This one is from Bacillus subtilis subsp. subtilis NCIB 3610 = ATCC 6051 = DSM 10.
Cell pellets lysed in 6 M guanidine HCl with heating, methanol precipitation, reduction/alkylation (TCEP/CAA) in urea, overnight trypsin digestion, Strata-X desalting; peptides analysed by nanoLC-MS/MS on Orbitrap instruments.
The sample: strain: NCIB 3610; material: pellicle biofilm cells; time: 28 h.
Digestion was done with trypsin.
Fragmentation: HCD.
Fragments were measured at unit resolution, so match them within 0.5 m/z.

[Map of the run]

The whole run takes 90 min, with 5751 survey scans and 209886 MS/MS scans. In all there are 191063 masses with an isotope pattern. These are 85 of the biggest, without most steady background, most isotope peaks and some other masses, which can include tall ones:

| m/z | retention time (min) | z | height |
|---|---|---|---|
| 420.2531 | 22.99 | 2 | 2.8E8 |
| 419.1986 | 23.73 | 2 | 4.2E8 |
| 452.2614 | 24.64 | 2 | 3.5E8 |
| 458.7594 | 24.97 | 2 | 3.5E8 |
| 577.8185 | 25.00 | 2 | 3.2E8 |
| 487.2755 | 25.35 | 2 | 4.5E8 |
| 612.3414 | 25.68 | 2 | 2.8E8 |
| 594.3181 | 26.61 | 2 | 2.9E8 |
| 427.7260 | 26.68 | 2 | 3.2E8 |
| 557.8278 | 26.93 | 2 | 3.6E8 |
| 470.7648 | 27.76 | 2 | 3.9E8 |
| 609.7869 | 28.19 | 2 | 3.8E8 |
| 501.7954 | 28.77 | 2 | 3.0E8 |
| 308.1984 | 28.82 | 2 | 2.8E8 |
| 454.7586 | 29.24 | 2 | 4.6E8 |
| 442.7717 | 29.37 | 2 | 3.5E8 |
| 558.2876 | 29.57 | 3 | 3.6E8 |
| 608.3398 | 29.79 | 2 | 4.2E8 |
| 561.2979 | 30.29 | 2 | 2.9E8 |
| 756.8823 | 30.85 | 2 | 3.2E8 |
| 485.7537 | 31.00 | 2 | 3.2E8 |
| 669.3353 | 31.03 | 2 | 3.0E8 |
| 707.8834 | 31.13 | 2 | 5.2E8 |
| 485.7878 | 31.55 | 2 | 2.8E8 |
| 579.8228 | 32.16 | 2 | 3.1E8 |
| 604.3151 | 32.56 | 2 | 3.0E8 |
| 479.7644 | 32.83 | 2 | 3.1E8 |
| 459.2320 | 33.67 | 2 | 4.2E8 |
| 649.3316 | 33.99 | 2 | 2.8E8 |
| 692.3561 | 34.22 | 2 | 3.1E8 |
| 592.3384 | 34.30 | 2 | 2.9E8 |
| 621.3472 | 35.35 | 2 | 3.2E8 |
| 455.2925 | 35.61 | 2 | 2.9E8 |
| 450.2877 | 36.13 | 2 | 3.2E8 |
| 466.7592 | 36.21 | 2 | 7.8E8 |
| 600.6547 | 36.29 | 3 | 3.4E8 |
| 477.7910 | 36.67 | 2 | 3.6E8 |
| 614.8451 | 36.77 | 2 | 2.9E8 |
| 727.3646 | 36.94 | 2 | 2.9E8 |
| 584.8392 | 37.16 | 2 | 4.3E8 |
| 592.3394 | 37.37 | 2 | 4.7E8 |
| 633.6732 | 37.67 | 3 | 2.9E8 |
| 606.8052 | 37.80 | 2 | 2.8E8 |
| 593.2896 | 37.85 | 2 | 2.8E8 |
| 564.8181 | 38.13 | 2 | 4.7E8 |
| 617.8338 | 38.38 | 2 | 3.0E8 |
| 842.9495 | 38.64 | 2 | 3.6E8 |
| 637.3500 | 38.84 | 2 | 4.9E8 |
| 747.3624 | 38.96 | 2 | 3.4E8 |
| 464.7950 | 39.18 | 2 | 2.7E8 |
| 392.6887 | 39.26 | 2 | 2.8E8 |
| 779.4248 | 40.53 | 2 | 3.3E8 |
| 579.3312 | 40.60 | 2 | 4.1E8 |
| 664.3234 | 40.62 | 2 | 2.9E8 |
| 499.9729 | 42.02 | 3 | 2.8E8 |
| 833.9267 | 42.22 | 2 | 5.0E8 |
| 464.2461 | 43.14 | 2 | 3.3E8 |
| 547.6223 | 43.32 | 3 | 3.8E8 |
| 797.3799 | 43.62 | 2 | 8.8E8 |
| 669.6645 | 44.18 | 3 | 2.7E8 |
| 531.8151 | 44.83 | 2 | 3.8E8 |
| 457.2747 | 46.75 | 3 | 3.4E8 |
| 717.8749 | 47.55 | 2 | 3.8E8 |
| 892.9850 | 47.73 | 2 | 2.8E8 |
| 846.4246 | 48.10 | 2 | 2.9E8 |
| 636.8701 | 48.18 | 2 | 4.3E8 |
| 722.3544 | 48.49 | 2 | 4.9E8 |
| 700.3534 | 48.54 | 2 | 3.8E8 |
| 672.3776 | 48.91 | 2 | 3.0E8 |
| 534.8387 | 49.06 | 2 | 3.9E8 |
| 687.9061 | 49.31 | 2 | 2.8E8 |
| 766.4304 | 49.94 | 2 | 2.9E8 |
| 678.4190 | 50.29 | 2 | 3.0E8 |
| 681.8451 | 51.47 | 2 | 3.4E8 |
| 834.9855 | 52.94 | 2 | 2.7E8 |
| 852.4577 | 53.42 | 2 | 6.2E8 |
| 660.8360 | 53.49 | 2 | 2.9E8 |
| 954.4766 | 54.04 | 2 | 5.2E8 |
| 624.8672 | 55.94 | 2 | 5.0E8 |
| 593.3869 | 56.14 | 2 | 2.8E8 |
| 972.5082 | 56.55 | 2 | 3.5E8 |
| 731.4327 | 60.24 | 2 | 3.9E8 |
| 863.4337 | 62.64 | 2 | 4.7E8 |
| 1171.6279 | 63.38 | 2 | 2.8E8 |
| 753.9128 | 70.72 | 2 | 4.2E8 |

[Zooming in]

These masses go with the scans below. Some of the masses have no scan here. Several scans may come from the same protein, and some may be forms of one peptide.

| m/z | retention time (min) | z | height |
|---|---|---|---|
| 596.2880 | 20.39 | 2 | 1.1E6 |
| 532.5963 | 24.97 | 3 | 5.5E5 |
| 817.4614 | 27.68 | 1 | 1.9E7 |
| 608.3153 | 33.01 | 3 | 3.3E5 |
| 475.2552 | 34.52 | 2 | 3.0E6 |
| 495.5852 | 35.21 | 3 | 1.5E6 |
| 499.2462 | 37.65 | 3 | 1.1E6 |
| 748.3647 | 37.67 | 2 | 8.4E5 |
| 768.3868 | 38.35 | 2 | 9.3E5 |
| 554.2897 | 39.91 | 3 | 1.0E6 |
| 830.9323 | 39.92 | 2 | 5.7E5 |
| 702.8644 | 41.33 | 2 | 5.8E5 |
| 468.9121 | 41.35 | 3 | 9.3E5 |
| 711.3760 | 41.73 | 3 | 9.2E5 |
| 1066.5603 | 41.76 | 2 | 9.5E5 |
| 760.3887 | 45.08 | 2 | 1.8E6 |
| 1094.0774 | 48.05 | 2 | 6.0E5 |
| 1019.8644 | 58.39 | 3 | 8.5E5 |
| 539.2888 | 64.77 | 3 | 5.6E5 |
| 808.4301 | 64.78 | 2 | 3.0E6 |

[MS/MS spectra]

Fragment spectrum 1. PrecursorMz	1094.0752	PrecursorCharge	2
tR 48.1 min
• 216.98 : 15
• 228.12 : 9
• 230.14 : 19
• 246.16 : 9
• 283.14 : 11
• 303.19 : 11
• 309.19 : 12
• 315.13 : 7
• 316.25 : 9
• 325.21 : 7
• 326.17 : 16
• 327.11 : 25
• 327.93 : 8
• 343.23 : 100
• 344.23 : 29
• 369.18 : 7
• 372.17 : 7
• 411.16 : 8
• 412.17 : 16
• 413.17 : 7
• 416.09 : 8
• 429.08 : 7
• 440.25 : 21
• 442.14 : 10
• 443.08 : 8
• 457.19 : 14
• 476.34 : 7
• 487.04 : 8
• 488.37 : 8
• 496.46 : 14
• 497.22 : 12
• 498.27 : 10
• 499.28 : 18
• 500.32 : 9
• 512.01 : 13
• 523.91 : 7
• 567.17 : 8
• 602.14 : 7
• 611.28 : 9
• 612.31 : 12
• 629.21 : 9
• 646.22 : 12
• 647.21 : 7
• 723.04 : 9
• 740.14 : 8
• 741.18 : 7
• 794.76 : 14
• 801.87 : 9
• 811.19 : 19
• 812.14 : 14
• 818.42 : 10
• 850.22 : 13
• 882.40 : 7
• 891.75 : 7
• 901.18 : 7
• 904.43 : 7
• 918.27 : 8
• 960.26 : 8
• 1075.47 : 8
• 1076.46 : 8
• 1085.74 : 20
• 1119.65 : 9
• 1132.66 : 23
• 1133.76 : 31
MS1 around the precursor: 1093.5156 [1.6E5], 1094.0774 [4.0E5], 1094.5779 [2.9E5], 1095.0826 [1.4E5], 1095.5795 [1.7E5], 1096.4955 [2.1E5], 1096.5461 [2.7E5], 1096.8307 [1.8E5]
Possible sequences:
1. QTNLGDQAVQGGLSTAFGVPVK: secure
Assigned peaks:
246.16	y2
343.23	y3
499.28	y5
818.42	y8
1075.47	y11
1132.66	y12
230.14	b2
457.19	b4
629.21	b6
228.12	y2-H2O
325.21	y3-H2O
327.11	b3-NH3
440.25	b4-NH3
611.28	b6-H2O
612.31	b6-NH3
316.25	a3
326.17	b3-H2O or y3-NH3

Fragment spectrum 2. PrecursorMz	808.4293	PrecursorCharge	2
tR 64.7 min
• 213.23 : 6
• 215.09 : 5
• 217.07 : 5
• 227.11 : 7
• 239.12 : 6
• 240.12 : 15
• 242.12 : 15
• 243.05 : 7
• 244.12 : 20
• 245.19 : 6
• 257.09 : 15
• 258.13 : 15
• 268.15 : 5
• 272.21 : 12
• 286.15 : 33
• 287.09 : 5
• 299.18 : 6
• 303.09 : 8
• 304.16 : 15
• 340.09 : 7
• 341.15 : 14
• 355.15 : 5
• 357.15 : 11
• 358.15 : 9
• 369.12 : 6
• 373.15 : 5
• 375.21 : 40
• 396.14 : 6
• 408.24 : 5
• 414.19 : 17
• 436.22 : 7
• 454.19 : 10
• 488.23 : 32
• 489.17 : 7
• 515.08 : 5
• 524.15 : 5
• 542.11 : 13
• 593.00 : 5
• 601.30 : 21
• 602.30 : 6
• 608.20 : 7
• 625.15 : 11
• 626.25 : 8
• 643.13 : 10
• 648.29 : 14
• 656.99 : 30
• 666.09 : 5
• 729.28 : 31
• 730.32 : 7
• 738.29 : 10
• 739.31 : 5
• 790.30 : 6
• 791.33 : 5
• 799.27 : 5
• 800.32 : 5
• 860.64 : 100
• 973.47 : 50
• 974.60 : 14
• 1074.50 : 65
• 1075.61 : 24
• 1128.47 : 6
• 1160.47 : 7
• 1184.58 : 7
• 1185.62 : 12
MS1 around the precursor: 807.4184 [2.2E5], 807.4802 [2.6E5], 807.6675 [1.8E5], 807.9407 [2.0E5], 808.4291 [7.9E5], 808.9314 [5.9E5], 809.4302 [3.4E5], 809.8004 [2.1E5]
Possible sequences:
1. DGLQQTIMQILAER: secure
Assigned peaks:
304.16	y2
375.21	y3
488.23	y4
601.30	y5
729.28	y6
860.64	y7
973.47	y8
1074.50	y9
286.15	b3
414.19	b4
542.11	b5
643.13	b6
1128.47	b10
357.15	y3-H2O
1184.58	y10-H2O
1185.62	y10-NH3
656.99	y11-H2O²⁺
268.15	b3-H2O
396.14	b4-H2O
524.15	b5-H2O
625.15	b6-H2O
738.29	b7-H2O
489.17	y4 isotope
602.30	y5 isotope
730.32	y6 isotope
974.60	y8 isotope
1075.61	y9 isotope

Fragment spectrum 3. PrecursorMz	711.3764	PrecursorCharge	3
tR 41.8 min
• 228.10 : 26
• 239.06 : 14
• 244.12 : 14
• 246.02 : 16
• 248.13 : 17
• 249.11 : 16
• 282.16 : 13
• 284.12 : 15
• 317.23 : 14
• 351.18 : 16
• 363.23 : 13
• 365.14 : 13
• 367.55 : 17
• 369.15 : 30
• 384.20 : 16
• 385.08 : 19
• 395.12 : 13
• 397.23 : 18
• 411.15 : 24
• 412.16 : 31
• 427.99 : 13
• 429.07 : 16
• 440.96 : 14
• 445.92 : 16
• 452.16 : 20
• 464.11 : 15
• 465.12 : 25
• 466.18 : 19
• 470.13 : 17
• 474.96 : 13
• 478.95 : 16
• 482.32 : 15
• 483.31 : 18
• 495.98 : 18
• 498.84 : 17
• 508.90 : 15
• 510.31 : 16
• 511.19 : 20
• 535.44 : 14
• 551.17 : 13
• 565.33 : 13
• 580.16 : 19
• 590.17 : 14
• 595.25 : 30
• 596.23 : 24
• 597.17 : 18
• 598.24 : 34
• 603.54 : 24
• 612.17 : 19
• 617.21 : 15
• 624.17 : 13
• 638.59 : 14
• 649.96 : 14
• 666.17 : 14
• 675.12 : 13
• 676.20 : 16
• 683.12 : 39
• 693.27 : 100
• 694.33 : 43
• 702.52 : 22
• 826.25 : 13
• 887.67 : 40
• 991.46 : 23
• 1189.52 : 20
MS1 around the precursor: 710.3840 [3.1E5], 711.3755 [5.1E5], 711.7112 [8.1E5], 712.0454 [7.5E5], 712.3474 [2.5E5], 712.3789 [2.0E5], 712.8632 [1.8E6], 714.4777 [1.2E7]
Possible sequences:
1. ALSNDELTVPTTSTVQLNTK: probable
Assigned peaks:
248.13	y2
603.54	y5
702.52	y6
445.92	y8²⁺
991.46	y9
1189.52	y11
595.25	y11²⁺
369.15	b4-NH3
483.31	b5-H2O
612.17	b6-H2O
244.12	a3

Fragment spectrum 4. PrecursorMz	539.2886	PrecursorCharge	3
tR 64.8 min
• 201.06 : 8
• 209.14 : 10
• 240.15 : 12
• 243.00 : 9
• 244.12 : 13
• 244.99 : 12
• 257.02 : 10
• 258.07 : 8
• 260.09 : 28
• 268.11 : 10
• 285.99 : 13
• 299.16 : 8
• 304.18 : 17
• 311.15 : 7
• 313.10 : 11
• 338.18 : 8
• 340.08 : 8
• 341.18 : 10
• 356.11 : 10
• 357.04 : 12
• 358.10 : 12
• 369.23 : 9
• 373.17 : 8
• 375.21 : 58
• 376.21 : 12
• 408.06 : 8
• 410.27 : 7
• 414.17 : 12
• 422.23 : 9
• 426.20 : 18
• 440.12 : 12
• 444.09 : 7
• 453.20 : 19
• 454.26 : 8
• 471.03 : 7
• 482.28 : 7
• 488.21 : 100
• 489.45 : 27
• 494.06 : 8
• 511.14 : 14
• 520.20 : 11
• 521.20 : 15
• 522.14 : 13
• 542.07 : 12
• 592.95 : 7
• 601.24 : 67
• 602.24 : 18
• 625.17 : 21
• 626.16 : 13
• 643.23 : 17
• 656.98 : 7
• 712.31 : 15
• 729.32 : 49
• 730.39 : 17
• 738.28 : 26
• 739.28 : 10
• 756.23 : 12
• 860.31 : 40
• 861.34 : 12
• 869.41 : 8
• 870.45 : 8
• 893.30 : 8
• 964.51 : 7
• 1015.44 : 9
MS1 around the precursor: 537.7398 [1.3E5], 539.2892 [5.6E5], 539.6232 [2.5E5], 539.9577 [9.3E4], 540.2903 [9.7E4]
Same neutral mass as scan 2, in a different charge state and at about the same time. Recurring here: scan 2's b5, b6, y2, y3, y4, y5, y6 and y7.
Possible sequences:
1. DGLQQTIMQILAER: secure
Assigned peaks:
304.18	y2
375.21	y3
488.21	y4
601.24	y5
729.32	y6
860.31	y7
285.99	b3
414.17	b4
542.07	b5
643.23	b6
756.23	b7
444.09	b8²⁺
1015.44	b9
357.04	y3-H2O
592.95	y10-H2O²⁺
268.11	b3-H2O
625.17	b6-H2O
738.28	b7-H2O
869.41	b8-H2O
712.31	y6-NH3 or b13-H2O²⁺
376.21	y3 isotope
602.24	y5 isotope
730.39	y6 isotope
739.28	b7-H2O isotope
861.34	y7 isotope

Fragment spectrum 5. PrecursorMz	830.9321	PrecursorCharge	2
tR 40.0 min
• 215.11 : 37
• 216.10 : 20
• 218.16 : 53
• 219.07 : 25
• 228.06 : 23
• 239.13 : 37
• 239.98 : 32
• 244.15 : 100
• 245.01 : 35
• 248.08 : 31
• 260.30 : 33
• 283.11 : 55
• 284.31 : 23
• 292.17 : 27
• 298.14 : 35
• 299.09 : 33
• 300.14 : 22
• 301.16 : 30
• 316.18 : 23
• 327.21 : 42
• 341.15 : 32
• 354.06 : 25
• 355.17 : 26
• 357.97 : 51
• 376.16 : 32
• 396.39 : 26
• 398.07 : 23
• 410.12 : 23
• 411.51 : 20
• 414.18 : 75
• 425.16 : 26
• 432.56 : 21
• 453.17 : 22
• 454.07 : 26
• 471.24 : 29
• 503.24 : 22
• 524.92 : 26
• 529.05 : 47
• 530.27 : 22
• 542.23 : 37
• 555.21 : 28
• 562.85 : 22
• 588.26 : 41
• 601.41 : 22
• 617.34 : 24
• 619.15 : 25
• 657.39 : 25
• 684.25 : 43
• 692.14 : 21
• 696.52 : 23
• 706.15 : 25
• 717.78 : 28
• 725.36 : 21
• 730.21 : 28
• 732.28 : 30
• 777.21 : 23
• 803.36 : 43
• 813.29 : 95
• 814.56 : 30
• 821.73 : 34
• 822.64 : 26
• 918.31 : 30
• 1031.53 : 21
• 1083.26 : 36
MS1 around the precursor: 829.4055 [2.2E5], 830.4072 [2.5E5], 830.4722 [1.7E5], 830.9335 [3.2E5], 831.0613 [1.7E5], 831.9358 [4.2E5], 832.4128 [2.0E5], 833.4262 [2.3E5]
Possible sequences:
1. DGKIDYDAVAAAINPK: secure
Assigned peaks:
244.15	y2
357.97	y3
471.24	y4
542.23	y5
684.25	y7
301.16	b3
414.18	b4
529.05	b5
692.14	b6
453.17	y4-H2O
283.11	b3-H2O
821.73	precursor-H2O²⁺

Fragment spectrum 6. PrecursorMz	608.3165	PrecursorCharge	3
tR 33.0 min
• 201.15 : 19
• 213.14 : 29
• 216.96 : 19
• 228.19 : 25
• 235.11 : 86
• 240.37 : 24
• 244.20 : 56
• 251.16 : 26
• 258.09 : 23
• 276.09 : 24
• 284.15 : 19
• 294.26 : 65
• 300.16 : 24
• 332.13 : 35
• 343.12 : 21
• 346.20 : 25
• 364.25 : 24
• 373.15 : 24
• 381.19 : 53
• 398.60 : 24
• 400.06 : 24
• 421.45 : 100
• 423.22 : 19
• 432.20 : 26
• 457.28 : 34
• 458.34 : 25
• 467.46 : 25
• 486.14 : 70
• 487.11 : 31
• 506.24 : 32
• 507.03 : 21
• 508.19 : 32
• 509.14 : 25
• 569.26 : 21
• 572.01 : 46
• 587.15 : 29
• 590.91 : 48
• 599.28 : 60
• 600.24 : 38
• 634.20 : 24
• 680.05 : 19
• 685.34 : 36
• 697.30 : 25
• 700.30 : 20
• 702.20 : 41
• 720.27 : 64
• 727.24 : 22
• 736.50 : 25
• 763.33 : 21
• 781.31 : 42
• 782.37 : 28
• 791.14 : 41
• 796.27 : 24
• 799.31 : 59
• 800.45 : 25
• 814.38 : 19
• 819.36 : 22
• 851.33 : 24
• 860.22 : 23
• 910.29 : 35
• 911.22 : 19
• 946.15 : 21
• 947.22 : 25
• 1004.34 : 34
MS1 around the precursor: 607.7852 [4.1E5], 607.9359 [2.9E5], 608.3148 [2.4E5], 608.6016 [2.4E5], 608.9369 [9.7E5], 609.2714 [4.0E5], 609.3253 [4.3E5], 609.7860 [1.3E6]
Possible sequences:
1. RTDLIQSVEFSDREK: secure
Assigned peaks:
276.09	y2
432.20	y3
634.20	y5
781.31	y6
910.29	y7
258.09	b2
373.15	b3
486.14	b4
599.28	b5
300.16	b5²⁺
727.24	b6
364.25	b6²⁺
814.38	b7
457.28	b8²⁺
763.33	y6-H2O
487.11	b4 isotope
911.22	y7 isotope

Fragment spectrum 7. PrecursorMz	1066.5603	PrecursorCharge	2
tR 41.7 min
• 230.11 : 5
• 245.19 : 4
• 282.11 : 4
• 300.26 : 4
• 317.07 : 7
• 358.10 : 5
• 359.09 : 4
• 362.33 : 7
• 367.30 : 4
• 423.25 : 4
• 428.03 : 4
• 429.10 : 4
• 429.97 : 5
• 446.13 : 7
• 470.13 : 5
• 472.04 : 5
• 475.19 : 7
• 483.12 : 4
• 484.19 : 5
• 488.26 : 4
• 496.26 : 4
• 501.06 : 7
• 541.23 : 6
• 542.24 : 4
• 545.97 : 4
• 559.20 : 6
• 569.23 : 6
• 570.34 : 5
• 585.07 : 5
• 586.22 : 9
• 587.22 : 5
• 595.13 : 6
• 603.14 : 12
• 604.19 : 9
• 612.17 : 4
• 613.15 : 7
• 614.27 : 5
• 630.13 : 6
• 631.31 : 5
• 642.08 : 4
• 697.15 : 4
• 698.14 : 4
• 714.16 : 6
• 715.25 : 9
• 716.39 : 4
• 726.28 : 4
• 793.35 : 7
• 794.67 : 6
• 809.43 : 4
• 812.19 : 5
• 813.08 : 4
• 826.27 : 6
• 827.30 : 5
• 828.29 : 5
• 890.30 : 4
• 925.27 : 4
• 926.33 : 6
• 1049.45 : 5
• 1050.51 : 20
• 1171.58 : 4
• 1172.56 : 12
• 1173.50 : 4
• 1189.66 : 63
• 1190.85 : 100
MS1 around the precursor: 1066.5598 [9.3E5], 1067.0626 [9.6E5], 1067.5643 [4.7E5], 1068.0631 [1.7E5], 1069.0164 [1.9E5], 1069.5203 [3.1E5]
Possible sequences:
1. ALSNDELTVPTTSTVQLNTK: probable
Assigned peaks:
475.19	y4
603.14	y5
890.30	y8
1189.66	y11
501.06	b5
630.13	b6
230.11	y2-H2O
1171.58	y11-H2O
1172.56	y11-NH3
483.12	b5-H2O
484.19	b5-NH3
612.17	b6-H2O
613.15	b6-NH3
726.28	b7-NH3
826.27	b8-H2O
925.27	b9-H2O
926.33	b9-NH3
358.10	a4
715.25	a7
586.22	y5-NH3 or y11-H2O²⁺
1173.50	y11-NH3 isotope

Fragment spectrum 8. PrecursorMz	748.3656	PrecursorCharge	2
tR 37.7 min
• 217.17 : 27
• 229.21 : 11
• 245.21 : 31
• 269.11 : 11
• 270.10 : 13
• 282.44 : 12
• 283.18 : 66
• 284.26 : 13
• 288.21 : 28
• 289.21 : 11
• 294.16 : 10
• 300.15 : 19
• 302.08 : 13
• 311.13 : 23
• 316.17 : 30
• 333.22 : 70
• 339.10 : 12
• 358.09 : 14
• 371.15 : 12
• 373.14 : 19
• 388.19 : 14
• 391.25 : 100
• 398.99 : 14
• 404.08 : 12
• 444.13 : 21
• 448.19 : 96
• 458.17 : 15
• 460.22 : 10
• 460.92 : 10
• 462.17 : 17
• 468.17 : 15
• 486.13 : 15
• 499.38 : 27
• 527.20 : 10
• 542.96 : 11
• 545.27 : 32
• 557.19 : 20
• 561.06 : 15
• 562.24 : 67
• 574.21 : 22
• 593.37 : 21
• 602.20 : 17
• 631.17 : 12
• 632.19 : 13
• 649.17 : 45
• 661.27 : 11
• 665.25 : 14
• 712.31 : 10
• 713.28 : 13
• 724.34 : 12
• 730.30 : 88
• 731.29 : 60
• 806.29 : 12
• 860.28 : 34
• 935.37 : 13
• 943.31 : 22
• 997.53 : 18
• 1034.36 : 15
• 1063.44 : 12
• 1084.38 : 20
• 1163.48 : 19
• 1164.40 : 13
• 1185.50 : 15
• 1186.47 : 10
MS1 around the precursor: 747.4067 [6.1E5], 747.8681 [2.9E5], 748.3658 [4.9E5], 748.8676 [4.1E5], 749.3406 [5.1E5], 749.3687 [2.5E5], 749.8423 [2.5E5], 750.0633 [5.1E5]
Possible sequences:
1. FYTSHGLEVEWK: secure
Assigned peaks:
333.22	y2
462.17	y3
561.06	y4
860.28	y7
997.53	y8
1084.38	y9
542.96	y9²⁺
1185.50	y10
593.37	y10²⁺
311.13	b2
806.29	b7
935.37	b8
1034.36	b9
1163.48	b10
316.17	y2-NH3
444.13	y3-H2O
283.18	a2
499.38	b4 or y8²⁺
1164.40	b10 isotope
1186.47	y10 isotope

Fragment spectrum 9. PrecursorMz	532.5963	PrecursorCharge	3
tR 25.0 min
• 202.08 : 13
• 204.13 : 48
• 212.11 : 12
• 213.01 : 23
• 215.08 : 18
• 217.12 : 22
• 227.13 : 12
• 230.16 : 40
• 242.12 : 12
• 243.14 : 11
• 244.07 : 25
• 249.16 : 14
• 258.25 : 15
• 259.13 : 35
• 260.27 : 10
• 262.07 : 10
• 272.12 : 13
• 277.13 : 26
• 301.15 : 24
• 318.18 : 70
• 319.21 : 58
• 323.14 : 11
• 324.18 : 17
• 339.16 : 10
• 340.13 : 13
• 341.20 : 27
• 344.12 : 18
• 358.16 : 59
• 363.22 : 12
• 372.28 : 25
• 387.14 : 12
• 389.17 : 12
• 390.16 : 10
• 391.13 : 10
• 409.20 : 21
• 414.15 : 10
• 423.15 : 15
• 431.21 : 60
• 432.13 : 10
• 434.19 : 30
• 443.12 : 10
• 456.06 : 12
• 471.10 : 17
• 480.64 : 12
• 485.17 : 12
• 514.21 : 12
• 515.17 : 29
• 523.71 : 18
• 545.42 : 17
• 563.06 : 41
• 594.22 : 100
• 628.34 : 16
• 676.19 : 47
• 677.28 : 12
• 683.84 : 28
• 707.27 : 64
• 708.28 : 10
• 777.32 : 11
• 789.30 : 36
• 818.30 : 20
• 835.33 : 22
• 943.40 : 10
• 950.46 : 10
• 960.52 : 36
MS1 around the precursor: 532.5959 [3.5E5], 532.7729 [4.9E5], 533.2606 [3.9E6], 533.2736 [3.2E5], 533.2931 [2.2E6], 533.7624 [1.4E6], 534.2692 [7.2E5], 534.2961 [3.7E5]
Possible sequences:
1. VIQMENDSQKFEK: probable
Assigned peaks:
423.15	y3
563.06	y9²⁺
628.34	y10²⁺
213.01	b2
341.20	b3
358.16	b6²⁺
323.14	b3-H2O
324.18	b3-NH3

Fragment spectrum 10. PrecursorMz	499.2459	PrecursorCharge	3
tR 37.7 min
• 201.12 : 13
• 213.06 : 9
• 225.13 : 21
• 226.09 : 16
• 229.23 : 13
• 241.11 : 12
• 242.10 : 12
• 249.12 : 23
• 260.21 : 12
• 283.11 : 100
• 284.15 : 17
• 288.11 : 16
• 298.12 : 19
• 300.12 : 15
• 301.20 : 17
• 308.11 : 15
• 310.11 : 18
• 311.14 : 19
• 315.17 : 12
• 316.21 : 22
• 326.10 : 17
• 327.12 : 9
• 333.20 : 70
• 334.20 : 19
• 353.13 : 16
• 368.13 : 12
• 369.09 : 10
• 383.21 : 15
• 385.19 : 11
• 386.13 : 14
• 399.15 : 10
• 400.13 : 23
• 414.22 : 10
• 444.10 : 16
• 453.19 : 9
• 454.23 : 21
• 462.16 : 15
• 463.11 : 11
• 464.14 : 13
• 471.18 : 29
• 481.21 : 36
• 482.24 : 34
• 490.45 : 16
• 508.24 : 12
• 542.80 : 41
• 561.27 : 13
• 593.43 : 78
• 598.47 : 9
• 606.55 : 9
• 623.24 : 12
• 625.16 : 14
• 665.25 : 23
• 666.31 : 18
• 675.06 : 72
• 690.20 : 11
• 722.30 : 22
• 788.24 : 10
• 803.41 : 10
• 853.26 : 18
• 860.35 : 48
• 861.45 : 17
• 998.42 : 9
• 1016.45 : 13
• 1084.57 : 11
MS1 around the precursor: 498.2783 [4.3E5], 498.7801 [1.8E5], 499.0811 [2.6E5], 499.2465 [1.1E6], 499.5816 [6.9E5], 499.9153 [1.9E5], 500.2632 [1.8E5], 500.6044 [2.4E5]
Same neutral mass as scan 8, in a different charge state and at about the same time. The peaks in common include scan 8's b2, y2, y3, y4, y7, y9, y9²⁺ and y10²⁺.
Possible sequences:
1. FYTSHGLEVEWK: secure
Assigned peaks:
333.20	y2
462.16	y3
561.27	y4
690.20	y5
803.41	y6
860.35	y7
1084.57	y9
542.80	y9²⁺
593.43	y10²⁺
675.06	y11²⁺
311.14	b2
315.17	y2-H2O
316.21	y2-NH3
481.21	b4-H2O
283.11	a2
861.45	y7 isotope

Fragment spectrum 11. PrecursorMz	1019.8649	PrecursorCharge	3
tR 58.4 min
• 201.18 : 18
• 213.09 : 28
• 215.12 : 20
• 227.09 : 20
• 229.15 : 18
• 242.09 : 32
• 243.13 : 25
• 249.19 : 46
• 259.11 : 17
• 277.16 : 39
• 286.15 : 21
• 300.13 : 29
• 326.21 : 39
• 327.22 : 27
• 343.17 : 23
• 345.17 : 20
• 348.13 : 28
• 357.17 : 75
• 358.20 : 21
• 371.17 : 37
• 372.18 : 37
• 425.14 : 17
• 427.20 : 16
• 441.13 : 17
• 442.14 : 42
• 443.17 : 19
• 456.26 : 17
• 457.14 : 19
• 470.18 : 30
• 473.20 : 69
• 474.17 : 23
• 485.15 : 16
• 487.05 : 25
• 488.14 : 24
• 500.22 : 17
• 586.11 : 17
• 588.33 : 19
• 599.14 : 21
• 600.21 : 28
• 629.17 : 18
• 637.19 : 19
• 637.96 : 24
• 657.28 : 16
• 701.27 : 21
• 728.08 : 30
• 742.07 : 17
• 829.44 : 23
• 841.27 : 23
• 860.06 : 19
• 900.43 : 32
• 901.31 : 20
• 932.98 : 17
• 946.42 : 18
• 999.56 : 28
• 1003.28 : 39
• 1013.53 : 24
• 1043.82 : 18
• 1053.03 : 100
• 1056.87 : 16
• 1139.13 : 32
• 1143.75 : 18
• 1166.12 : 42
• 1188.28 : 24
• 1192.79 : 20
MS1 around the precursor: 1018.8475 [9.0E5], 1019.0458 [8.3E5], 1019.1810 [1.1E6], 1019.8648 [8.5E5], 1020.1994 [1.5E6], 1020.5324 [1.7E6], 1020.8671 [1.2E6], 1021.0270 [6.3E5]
Possible sequences:
1. AAVDIEELIVNGDTASADPYLAQLDGIRK: secure
Assigned peaks:
473.20	y4
588.33	y5
701.27	y6
829.44	y7
900.43	y8
1013.53	y9
860.06	y16²⁺
946.42	y18²⁺
1003.28	y19²⁺
1053.03	y20²⁺
242.09	b3
357.17	b4
470.18	b5
599.14	b6
841.27	b8
286.15	y2-NH3
456.26	y4-NH3
358.20	b4 isotope
474.17	y4 isotope
901.31	y8 isotope

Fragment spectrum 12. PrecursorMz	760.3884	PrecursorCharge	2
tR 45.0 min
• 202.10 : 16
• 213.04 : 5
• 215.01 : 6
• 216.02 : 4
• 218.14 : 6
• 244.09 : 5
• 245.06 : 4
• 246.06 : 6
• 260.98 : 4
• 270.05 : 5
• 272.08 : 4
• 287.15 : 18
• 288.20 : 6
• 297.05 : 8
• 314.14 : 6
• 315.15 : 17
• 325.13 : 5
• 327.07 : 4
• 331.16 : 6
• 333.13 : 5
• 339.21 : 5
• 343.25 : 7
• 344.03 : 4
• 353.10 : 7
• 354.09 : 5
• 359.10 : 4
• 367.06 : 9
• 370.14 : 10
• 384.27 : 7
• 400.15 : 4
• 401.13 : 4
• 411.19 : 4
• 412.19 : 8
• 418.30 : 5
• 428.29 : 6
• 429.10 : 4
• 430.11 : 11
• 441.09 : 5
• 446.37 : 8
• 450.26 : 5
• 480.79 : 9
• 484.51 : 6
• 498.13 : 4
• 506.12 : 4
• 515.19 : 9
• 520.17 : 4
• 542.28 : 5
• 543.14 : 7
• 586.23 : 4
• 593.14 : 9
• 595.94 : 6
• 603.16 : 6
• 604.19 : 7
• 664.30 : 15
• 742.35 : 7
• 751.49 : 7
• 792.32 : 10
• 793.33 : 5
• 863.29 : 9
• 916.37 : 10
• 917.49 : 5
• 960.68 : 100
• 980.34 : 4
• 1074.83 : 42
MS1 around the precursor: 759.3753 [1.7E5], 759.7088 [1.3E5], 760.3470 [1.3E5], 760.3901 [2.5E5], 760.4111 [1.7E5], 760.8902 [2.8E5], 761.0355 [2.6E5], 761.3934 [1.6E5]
Possible sequences:
1. SGGLMNPAQASAFIR: secure
Assigned peaks:
593.14	y5
664.30	y6
792.32	y7
863.29	y8
960.68	y9
480.79	y9²⁺
1074.83	y10
202.10	b3
315.15	b4
446.37	b5
297.05	b4-H2O
428.29	b5-H2O
542.28	b6-H2O
543.14	b6-NH3
287.15	a4
793.33	y7 isotope

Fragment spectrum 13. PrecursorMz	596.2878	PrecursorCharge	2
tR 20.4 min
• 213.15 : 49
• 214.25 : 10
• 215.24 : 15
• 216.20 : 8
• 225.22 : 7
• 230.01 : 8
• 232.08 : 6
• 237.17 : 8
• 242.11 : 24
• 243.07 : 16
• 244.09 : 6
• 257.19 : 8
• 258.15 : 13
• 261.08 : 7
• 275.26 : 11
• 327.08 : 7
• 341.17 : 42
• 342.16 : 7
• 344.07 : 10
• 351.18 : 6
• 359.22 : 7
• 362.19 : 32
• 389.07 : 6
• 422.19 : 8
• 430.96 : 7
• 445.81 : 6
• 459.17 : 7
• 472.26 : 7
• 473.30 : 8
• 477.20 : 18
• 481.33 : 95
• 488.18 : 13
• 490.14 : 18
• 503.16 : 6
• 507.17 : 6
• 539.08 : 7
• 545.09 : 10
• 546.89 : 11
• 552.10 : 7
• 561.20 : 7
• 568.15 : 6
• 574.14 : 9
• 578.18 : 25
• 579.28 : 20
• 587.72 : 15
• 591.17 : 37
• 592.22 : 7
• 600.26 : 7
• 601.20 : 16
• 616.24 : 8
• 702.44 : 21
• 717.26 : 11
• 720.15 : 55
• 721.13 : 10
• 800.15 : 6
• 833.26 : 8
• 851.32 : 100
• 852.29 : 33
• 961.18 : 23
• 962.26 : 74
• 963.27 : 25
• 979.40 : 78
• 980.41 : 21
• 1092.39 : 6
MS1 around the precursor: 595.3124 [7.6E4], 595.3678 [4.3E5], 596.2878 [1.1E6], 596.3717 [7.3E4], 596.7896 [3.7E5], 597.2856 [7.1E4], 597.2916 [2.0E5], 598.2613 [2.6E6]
Possible sequences:
1. VIQMENDSQK: secure
Assigned peaks:
275.26	y2
362.19	y3
477.20	y4
591.17	y5
720.15	y6
851.32	y7
979.40	y8
490.14	y8²⁺
1092.39	y9
546.89	y9²⁺
213.15	b2
341.17	b3
472.26	b4
601.20	b5
257.19	y2-H2O
258.15	y2-NH3
344.07	y3-H2O
459.17	y4-H2O
574.14	y5-NH3
833.26	y7-H2O
481.33	y8-H2O²⁺
592.22	y5 isotope
721.13	y6 isotope
852.29	y7 isotope
980.41	y8 isotope

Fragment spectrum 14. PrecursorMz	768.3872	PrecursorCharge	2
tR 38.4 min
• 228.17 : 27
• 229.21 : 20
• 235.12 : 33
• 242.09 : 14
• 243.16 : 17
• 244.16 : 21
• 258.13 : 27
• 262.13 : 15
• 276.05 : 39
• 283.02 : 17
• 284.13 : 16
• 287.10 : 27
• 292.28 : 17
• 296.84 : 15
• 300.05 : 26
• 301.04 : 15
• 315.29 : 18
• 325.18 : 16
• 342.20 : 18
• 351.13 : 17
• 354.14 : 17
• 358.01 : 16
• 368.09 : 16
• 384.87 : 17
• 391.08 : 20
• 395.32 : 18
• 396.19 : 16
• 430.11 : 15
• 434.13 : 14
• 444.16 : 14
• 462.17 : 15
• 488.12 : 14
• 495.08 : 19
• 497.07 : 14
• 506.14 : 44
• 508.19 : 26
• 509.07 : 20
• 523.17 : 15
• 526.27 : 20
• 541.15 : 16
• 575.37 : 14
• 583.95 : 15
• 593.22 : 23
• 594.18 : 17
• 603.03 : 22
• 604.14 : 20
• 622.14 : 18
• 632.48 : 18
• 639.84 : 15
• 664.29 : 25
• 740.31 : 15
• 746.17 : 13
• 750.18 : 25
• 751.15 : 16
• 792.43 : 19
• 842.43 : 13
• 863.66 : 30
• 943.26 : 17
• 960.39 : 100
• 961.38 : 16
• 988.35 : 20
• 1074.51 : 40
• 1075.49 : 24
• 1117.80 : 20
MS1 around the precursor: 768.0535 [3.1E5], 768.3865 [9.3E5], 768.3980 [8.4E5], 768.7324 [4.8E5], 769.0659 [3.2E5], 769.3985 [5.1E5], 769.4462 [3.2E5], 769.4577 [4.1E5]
Against scan 12, this peptide measures about 16.00 Da heavier. The peaks in common include that scan's b4, y5, y6, y7, y8, y9 and y10. Moved by the same mass: that scan's b5 to 462.17.
Possible sequences:
1. SGGLM(+15.99)NPAQASAFIR: secure
Assigned peaks:
506.14	y4
593.22	y5
664.29	y6
792.43	y7
863.66	y8
960.39	y9
1074.51	y10
315.29	b4
462.17	b5
943.26	b10
488.12	y4-H2O
444.16	b5-H2O
287.10	a4
434.13	a5
961.38	y9 isotope
1075.49	y10 isotope

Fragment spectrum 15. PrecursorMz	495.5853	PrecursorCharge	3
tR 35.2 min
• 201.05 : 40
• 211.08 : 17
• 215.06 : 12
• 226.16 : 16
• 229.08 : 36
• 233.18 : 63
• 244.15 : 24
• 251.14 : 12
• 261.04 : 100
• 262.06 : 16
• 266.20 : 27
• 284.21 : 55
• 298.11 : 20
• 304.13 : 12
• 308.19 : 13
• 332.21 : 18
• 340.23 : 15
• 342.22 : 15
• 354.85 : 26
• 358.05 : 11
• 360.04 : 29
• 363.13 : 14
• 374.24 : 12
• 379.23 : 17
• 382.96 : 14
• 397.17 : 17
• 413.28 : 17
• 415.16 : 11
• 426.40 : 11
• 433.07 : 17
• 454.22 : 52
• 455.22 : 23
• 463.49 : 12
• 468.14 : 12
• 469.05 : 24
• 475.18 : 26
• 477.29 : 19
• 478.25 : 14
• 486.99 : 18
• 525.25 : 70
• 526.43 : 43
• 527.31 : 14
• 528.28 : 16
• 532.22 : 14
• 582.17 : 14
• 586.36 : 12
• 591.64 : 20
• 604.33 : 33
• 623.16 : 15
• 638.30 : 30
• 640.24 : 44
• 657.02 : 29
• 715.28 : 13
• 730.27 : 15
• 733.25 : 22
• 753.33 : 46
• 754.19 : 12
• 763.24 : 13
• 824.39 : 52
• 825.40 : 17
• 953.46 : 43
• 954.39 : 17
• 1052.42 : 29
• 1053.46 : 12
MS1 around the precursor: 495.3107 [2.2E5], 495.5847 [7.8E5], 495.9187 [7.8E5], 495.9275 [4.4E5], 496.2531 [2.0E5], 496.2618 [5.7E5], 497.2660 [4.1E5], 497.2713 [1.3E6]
Possible sequences:
1. TAMEVEADIAGIHK: secure
Assigned peaks:
284.21	y2
397.17	y3
454.22	y4
525.25	y5
638.30	y6
753.33	y7
824.39	y8
953.46	y9
477.29	y9²⁺
1052.42	y10
657.02	y12²⁺
304.13	b3
433.07	b4
532.22	b5
379.23	y3-H2O
415.16	b8-H2O²⁺ or b4-H2O
754.19	y7 isotope
825.40	y8 isotope
954.39	y9 isotope
1053.46	y10 isotope

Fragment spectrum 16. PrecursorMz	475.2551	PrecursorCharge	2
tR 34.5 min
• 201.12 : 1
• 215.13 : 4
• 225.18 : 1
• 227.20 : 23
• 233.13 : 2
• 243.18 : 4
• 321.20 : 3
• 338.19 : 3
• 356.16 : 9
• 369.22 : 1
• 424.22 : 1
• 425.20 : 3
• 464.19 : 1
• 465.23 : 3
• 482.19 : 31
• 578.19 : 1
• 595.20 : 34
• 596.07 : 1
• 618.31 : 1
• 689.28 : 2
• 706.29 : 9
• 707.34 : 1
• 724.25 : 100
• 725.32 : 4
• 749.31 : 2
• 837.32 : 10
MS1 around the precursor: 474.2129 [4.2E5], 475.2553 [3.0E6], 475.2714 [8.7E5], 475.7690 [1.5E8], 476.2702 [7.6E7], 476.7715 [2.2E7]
Possible sequences:
1. AEMSLSALK: probable
Assigned peaks:
243.18	y2-NH3

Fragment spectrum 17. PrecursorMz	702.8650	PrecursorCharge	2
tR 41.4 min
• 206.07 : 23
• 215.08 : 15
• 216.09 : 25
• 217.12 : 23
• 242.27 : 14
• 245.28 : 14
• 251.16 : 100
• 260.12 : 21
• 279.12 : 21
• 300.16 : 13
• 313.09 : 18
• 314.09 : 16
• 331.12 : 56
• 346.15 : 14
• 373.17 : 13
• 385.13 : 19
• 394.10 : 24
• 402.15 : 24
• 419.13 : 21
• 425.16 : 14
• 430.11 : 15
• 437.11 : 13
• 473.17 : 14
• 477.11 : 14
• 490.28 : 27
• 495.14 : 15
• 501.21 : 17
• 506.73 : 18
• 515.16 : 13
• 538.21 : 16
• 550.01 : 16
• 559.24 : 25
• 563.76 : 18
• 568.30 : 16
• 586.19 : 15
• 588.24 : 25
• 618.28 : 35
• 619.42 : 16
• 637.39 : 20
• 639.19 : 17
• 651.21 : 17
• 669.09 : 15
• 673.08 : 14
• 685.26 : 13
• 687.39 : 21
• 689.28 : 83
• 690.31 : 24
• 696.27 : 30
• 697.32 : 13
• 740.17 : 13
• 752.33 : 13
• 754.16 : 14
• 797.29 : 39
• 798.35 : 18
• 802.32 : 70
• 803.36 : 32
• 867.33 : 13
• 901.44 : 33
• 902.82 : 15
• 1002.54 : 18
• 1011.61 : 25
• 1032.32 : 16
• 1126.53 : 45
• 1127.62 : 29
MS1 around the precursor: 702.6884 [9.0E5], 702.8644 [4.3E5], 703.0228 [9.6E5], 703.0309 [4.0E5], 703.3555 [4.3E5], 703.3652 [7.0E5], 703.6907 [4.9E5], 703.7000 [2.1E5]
Possible sequences:
1. MFDTLTHGELLK: secure
Assigned peaks:
260.12	y2
373.17	y3
559.24	y5
696.27	y6
797.29	y7
1011.61	y9
1126.53	y10
563.76	y10²⁺
637.39	y11²⁺
279.12	b2
394.10	b3
495.14	b4
1032.32	b9
477.11	b4-H2O
251.16	a2
697.32	y6 isotope
798.35	y7 isotope
1127.62	y10 isotope

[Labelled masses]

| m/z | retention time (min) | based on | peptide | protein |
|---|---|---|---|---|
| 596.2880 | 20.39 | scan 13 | VIQMENDSQK | xkdG |
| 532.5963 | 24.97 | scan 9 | VIQMENDSQKFEK | xkdG |
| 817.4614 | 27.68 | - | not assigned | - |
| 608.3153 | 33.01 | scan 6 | RTDLIQSVEFSDREK | ynbB |
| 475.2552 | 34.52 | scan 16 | AEMSLSALK | xkdG |
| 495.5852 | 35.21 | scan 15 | TAMEVEADIAGIHK | ynbB |
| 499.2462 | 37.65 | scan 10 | FYTSHGLEVEWK | xkdG |
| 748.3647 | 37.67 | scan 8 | FYTSHGLEVEWK | xkdG |
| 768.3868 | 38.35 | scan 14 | SGGLM(+15.99)NPAQASAFIR | xkdG |
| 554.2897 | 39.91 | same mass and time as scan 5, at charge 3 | DGKIDYDAVAAAINPK | ynbB |
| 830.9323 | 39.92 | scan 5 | DGKIDYDAVAAAINPK | ynbB |
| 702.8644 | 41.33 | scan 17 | MFDTLTHGELLK | ynbB |
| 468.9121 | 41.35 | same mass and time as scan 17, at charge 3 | MFDTLTHGELLK | ynbB |
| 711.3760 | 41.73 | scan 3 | ALSNDELTVPTTSTVQLNTK | xkdG |
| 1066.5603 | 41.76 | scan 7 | ALSNDELTVPTTSTVQLNTK | xkdG |
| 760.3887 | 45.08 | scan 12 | SGGLMNPAQASAFIR | xkdG |
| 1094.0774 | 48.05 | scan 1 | QTNLGDQAVQGGLSTAFGVPVK | xkdG |
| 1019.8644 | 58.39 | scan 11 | AAVDIEELIVNGDTASADPYLAQLDGIRK | xkdG |
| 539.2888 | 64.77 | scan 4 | DGLQQTIMQILAER | xkdG |
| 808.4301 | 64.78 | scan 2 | DGLQQTIMQILAER | xkdG |

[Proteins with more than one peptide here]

- Scans 1, 2, 3, 4, 7, 8, 9, 10, 11, 12, 13, 14 and 16: 9 peptides of Putative prophage capsid protein XkdG (xkdG, P54327). These scans cover residues 10-33, 47-59, 75-94, 114-156, 195-206 and 213-234 of its 311 residues.
- Scans 5, 6, 15 and 17: 4 peptides of Uncharacterized protein YnbB (ynbB, P94479). These scans cover residues 1-12, 14-27, 151-166 and 320-334 of its 421 residues.